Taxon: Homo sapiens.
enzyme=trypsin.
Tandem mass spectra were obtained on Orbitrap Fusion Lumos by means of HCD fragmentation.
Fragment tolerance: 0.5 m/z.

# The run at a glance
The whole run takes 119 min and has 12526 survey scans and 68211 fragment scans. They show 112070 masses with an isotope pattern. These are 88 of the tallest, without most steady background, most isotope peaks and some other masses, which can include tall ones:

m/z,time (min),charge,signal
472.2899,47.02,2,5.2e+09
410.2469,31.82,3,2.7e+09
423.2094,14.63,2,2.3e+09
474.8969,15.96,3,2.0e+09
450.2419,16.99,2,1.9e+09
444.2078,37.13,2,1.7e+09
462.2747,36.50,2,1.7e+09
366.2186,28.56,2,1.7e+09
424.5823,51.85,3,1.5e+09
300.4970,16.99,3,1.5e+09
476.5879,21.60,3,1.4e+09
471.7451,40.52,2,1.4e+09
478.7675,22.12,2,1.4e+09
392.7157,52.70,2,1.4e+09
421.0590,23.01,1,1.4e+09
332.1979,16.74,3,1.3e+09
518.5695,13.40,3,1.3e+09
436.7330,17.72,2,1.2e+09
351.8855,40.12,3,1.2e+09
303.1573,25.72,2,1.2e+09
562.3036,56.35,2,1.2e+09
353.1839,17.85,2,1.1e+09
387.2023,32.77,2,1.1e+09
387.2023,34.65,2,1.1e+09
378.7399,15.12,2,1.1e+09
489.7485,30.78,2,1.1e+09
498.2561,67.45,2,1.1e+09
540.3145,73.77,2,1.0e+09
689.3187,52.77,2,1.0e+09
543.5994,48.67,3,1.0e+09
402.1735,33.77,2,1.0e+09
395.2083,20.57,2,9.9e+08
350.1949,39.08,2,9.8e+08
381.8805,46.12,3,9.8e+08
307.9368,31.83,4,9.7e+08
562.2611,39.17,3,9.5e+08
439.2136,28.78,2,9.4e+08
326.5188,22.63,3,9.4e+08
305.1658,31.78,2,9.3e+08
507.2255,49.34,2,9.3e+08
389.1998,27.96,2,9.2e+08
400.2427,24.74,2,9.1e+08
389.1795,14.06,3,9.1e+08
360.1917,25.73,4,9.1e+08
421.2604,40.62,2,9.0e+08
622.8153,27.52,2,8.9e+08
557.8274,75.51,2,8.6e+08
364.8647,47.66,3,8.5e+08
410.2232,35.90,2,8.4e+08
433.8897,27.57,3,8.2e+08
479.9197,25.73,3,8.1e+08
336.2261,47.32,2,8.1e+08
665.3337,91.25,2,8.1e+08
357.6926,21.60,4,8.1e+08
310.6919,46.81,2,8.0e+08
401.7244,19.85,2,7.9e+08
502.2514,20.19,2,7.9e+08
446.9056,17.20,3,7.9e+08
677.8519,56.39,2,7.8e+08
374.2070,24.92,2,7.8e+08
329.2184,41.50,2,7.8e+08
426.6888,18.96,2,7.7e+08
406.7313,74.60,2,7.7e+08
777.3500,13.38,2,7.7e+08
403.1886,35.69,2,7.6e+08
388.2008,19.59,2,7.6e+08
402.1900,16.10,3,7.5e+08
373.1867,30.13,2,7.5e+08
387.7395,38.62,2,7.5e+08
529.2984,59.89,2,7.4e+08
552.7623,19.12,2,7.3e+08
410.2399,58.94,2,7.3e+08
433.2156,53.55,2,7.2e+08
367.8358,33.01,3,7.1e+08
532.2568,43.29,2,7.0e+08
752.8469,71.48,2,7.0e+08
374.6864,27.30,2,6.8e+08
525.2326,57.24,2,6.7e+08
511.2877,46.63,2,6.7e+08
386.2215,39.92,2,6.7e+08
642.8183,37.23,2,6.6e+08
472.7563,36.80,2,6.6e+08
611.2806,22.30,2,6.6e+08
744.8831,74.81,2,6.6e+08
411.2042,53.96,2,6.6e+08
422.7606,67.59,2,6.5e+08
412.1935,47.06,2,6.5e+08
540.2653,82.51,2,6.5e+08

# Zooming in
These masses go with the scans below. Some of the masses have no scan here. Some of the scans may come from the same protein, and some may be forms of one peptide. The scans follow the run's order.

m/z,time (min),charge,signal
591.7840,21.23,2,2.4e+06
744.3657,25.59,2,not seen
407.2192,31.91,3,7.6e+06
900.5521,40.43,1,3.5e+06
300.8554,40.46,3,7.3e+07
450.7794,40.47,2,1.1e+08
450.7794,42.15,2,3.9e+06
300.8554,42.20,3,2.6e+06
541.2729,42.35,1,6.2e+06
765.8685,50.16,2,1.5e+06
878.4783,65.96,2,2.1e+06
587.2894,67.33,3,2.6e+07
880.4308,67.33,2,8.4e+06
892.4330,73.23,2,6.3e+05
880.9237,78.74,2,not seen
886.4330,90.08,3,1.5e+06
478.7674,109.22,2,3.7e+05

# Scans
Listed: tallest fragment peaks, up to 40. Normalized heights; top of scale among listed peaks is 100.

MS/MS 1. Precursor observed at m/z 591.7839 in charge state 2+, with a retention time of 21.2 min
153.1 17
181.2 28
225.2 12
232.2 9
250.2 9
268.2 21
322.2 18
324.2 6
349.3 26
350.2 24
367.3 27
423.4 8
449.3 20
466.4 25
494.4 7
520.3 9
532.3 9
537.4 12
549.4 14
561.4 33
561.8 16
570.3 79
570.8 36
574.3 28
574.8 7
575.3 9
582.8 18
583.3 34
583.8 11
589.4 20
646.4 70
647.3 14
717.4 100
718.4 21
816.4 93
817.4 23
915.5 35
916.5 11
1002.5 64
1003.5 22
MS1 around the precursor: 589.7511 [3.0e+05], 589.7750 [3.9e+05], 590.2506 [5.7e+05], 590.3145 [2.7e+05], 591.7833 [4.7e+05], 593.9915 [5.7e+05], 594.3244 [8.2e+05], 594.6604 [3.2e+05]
Peak annotations:
mz,ion
153.1,a1
181.2,b1
232.2,y2
250.2,b2-H2O
268.2,b2
349.3,b3-H2O
367.3,b3
449.3,b4-NH3 or y11-H2O²⁺
466.4,b4
520.3,b5-NH3
532.3,y6
537.4,b5
582.8,precursor-H2O²⁺
589.4,y7
646.4,y8
647.3,y8+i
717.4,y9
718.4,y9+i
816.4,y10
817.4,y10+i
915.5,y11
916.5,y11+i
1002.5,y12
1003.5,y12+i
Best hit: [Carbamyl]-HSVVAGGGGGEGR [0.90]
From: La-related protein 1 (LARP1, Q6PKG0)

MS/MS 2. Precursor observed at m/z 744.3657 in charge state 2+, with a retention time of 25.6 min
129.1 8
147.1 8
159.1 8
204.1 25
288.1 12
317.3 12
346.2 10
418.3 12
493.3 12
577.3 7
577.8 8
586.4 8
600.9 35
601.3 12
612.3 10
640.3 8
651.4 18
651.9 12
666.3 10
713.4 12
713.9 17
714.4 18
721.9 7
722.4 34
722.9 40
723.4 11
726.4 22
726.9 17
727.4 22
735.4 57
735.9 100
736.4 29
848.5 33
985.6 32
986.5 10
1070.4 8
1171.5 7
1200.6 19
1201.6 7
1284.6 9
Peak annotations:
mz,ion
129.1,y1-H2O
147.1,y1
204.1,y2
288.1,b2
317.3,y3
418.3,y4
493.3,y9²⁺
577.3,b10-H2O²⁺
586.4,b10²⁺
600.9,y11²⁺
612.3,a5
640.3,b5
651.4,y12²⁺
727.4,b6
735.4,precursor-H2O²⁺
848.5,y8
985.6,y9
986.5,y9+i
1070.4,b9
1171.5,b10
1200.6,y11
1201.6,y11+i
1284.6,b11
Best hit: WTSQHSNTQTLGK [0.99]
From: La-related protein 1 (LARP1, Q6PKG0)

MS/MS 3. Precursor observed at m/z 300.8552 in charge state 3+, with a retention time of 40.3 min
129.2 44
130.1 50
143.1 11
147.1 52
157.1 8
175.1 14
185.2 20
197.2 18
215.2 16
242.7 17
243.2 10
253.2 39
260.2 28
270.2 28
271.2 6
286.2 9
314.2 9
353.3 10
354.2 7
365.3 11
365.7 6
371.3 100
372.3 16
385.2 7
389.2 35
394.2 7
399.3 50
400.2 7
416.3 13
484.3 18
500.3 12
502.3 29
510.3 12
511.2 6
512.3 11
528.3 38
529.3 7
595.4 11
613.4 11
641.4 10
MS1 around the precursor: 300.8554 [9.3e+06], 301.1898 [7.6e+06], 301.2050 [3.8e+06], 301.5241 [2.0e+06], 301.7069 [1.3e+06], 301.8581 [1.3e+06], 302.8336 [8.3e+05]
Peak annotations:
mz,ion
129.2,y1-H2O
130.1,y1-NH3
147.1,y1
242.7,y4-H2O²⁺
253.2,b2-NH3
260.2,y2
270.2,b2
371.3,a3
385.2,y6-H2O²⁺
389.2,y3
394.2,y6²⁺
399.3,b3
400.2,b3+i
484.3,y4-H2O or a4
502.3,y4
512.3,b4
613.4,y5-H2O or a5
641.4,b5
Best hit: LREIELK [0.90] or EEIIRLK [0.05]
The fragments do not clearly separate these candidates.

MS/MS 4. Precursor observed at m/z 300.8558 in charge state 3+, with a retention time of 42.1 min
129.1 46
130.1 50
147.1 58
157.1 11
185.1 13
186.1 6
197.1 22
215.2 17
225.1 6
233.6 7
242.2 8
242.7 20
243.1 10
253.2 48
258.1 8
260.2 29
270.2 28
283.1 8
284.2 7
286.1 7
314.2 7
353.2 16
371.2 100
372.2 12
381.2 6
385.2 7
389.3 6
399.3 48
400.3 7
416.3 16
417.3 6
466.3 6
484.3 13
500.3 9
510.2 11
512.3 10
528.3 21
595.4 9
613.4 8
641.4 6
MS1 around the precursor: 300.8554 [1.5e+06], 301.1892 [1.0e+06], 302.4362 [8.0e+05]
The same precursor as scan 3, but 2 min later. Recurring here: that scan's b2, b3, b4, b5, y1, y2 and y3.
Peak annotations:
mz,ion
129.1,y1-H2O
130.1,y1-NH3
147.1,y1
242.7,y4-H2O²⁺
253.2,b2-NH3
260.2,y2
270.2,b2
371.2,a3
381.2,b3-H2O
385.2,y6-H2O²⁺
389.3,y3
399.3,b3
400.3,b3+i
484.3,y4-H2O or a4
512.3,b4
641.4,b5
Best hit: LREIELK [0.90] or EEIIRLK [0.05]
The fragments do not clearly separate these candidates.

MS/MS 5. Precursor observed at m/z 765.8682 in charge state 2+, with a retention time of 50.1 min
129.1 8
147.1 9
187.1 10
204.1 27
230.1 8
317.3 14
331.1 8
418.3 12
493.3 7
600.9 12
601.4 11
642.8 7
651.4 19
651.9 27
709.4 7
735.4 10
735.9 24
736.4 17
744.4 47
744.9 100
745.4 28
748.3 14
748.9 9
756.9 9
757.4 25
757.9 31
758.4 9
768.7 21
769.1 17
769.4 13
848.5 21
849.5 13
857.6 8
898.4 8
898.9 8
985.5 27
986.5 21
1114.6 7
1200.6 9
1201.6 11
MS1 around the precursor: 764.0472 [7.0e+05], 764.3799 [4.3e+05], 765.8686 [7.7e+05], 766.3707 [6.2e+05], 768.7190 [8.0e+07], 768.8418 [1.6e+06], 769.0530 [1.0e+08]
Against scan 2, this peptide measures about 43.01 Da heavier. Recurring here: scan 2's y1, y2, y3, y4, y8, y11, y11²⁺ and y12²⁺. Moved by the same mass: scan 2's b2 to 331.1.
Peak annotations:
mz,ion
129.1,y1-H2O
147.1,y1
187.1,y2-NH3
204.1,y2
230.1,b1
317.3,y3
331.1,b2
418.3,y4
600.9,y11²⁺
651.4,y12²⁺
744.4,y7-NH3
756.9,precursor-H2O²⁺
848.5,y8
849.5,y8+i
985.5,b8 or y9
1200.6,y11
Best hit: [Carbamyl]-WTSQHSNTQTLGK [0.90]
From: La-related protein 1 (LARP1, Q6PKG0)

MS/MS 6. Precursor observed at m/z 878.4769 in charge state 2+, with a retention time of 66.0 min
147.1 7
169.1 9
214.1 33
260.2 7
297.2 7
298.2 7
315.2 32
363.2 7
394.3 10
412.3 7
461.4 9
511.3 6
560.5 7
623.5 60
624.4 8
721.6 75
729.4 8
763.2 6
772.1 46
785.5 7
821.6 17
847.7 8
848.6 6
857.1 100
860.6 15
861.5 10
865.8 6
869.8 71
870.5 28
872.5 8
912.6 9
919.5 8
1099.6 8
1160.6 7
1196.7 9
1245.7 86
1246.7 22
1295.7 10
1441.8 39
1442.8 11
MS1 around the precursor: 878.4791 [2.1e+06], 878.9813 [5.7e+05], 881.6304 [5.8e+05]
Peak annotations:
mz,ion
147.1,y1
214.1,b2
260.2,y2
297.2,b3-H2O
298.2,b3-NH3
315.2,b3
394.3,b4-H2O
412.3,b4
461.4,y4
511.3,b5
560.5,y5
623.5,y11²⁺
721.6,y13²⁺
772.1,y14²⁺
821.6,y15²⁺
869.8,precursor-H2O²⁺
919.5,y8
1196.7,b11
1245.7,y11
1246.7,y11+i
1295.7,b12
1441.8,y13
1442.8,y13+i
Best hit: [Carbamyl]-AVTPVPTKTEEVSNLK [0.90]
From: La-related protein 1 (LARP1, Q6PKG0)

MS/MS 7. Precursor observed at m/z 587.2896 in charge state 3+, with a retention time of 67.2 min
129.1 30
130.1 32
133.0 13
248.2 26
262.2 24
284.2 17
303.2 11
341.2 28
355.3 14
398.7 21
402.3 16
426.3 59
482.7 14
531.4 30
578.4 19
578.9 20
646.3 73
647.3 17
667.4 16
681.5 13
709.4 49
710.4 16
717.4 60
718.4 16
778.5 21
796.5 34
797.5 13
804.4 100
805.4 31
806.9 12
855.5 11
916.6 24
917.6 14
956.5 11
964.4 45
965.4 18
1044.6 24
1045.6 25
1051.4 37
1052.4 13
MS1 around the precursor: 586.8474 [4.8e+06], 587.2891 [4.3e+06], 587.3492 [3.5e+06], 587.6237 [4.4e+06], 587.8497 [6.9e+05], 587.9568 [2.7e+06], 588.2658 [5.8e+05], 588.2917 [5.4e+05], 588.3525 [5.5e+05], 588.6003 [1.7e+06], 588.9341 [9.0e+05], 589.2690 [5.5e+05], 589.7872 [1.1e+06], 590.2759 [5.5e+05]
Peak annotations:
mz,ion
262.2,b5²⁺
303.2,y2
355.3,b6²⁺
398.7,b7²⁺
402.3,y3
426.3,b4
482.7,y8²⁺
531.4,y4
646.3,y5
647.3,y5+i
681.5,a6
709.4,b6
710.4,b6+i
717.4,y6
718.4,y6+i
778.5,b7-H2O
796.5,b7
797.5,b7+i
804.4,y7
805.4,y7+i
956.5,b8
964.4,y8
965.4,y8+i
1051.4,y9
1052.4,y9+i
Best hit: VRGLPWSC[Carbamidomethyl]SADEVQR [0.99]
From: Heterogeneous nuclear ribonucleoprotein H (HNRNPH1, P31943)

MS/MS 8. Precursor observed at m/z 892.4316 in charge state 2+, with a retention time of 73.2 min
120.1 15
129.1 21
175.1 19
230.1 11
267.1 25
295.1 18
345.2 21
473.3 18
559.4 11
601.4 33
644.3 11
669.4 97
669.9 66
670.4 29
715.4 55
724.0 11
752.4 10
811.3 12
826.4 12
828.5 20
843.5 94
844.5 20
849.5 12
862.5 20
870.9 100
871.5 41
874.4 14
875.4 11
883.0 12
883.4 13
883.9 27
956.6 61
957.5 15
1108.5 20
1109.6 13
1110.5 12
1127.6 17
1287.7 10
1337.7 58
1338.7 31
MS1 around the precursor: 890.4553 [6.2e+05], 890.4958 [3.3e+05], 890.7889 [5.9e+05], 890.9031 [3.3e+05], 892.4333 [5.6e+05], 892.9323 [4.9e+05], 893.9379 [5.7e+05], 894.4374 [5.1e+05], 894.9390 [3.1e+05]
Peak annotations:
mz,ion
175.1,y1
267.1,a2
295.1,b2
345.2,y3
473.3,y4
601.4,y6
644.3,y11²⁺
715.4,y7
811.3,b6-NH3
826.4,y8-NH3
828.5,b6
843.5,y8
844.5,y8+i
883.4,precursor-H2O²⁺
956.6,y9
957.5,y9+i
1127.6,y10
1287.7,y11
Best hit: FFSDC[Carbamidomethyl]K[Carbamyl]IQNGAQGIR [0.90]
From: Heterogeneous nuclear ribonucleoprotein H (HNRNPH1, P31943)

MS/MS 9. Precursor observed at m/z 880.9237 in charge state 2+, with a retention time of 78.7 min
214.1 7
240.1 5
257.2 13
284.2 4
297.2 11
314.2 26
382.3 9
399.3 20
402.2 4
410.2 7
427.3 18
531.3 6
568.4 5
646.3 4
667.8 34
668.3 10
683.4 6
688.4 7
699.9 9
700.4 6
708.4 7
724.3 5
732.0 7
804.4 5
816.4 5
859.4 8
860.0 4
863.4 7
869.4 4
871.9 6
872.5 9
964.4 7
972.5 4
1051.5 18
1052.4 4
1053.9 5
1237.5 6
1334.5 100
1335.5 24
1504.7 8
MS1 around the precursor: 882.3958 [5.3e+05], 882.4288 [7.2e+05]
Against scan 7, this peptide measures about 0.99 Da heavier. Recurring here: scan 7's y3, y4, y5, y7, y8 and y9.
Peak annotations:
mz,ion
240.1,b2-NH3
257.2,b2
297.2,b3-NH3
314.2,b3
399.3,a4
402.2,y3
410.2,b4-NH3
427.3,b4
531.3,y4
646.3,y5
667.8,y11²⁺
700.4,y6-NH3
724.3,y12²⁺
804.4,y7
871.9,precursor-H2O²⁺
964.4,y8
1051.5,y9
1052.4,y9+i
1237.5,y10
1334.5,y11
1335.5,y11+i
1504.7,y13
Best hit: VR[Deamidated]GLPWSC[Carbamidomethyl]SADEVQR [0.90]
From: Heterogeneous nuclear ribonucleoprotein H (HNRNPH1, P31943)

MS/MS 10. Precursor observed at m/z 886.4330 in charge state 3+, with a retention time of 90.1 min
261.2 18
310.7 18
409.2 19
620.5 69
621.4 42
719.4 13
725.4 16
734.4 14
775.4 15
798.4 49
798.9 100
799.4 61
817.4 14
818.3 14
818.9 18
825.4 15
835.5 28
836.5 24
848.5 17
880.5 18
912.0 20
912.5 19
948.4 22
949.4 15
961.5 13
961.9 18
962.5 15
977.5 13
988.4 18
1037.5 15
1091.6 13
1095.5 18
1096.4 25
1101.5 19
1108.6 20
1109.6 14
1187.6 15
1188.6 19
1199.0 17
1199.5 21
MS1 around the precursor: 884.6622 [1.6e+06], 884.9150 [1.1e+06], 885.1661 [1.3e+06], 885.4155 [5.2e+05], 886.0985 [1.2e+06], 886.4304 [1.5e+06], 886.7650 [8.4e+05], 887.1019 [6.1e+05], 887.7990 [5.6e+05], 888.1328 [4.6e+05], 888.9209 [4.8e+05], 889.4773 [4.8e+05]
Peak annotations:
mz,ion
310.7,y6²⁺
409.2,y4-NH3
620.5,y6
719.4,y7
734.4,b6
798.9,y15²⁺
817.4,b7-H2O
818.3,b7-NH3
835.5,b7
848.5,y8
880.5,precursor-H2O³⁺
912.0,y17²⁺
962.5,y18²⁺
977.5,y9
1091.6,y10
1188.6,y11
Best hit: EQFDTLTPEPPVDPNQ[Deamidated]EVPPGPPR [0.45] or EQFDTLTPEPPVDPN[Deamidated]QEVPPGPPR [0.35] or EQFDTLTPEPPVDPNQEVPPGPPR as its M+1 isotope [0.05]
From: La-related protein 1 (LARP1, Q6PKG0)

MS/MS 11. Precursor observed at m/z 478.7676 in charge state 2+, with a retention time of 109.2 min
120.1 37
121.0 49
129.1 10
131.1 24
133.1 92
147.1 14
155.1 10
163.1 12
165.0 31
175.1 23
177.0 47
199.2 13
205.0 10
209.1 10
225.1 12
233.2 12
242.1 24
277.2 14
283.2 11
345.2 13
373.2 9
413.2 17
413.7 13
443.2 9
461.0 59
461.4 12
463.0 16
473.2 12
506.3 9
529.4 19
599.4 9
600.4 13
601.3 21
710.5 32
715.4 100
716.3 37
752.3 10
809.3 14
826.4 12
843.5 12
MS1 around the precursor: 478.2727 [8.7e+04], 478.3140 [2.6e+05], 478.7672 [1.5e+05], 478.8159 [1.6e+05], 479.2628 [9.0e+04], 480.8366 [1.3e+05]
Compared with scan 8, the neutral mass is about 827.33 Da lighter. Recurring here: that scan's y1, y3, y4, y6, y7 and y8.
Peak annotations:
mz,ion
175.1,y1
225.1,b2-NH3
242.1,b2
345.2,y3
413.2,b4
473.2,y4
601.3,y6
715.4,y7
716.3,y7+i
826.4,y8-NH3
843.5,y8
Best hit: IQNGAQGIR [0.99]
From: Heterogeneous nuclear ribonucleoprotein H (HNRNPH1, P31943)

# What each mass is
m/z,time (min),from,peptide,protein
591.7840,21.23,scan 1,[Carbamyl]-HSVVAGGGGGEGR,LARP1
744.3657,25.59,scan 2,WTSQHSNTQTLGK,LARP1
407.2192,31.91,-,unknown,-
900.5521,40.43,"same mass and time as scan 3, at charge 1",LREIELK,-
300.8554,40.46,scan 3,LREIELK,-
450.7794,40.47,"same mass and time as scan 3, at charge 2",LREIELK,-
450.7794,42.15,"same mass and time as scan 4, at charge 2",LREIELK,-
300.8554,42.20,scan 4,LREIELK,-
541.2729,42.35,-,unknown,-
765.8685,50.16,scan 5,[Carbamyl]-WTSQHSNTQTLGK,LARP1
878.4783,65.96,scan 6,[Carbamyl]-AVTPVPTKTEEVSNLK,LARP1
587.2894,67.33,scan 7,VRGLPWSC[Carbamidomethyl]SADEVQR,HNRNPH1
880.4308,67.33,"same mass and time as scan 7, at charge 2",VRGLPWSC[Carbamidomethyl]SADEVQR,HNRNPH1
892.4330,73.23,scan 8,FFSDC[Carbamidomethyl]K[Carbamyl]IQNGAQGIR,HNRNPH1
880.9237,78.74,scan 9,VR[Deamidated]GLPWSC[Carbamidomethyl]SADEVQR,HNRNPH1
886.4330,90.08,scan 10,EQFDTLTPEPPVDPNQ[Deamidated]EVPPGPPR (modification uncertain),LARP1
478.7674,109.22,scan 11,IQNGAQGIR,HNRNPH1

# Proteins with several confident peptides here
- Scans 1, 2, 5, 6 and 10: 4 peptides of La-related protein 1 (LARP1, Q6PKG0). These scans cover residues 524-539, 718-741, 1039-1051 and 1084-1096 of its 1096 residues.
- Scans 7, 8, 9 and 11: 3 peptides of Heterogeneous nuclear ribonucleoprotein H (HNRNPH1, P31943). These scans cover residues 15-44 of its 449 residues.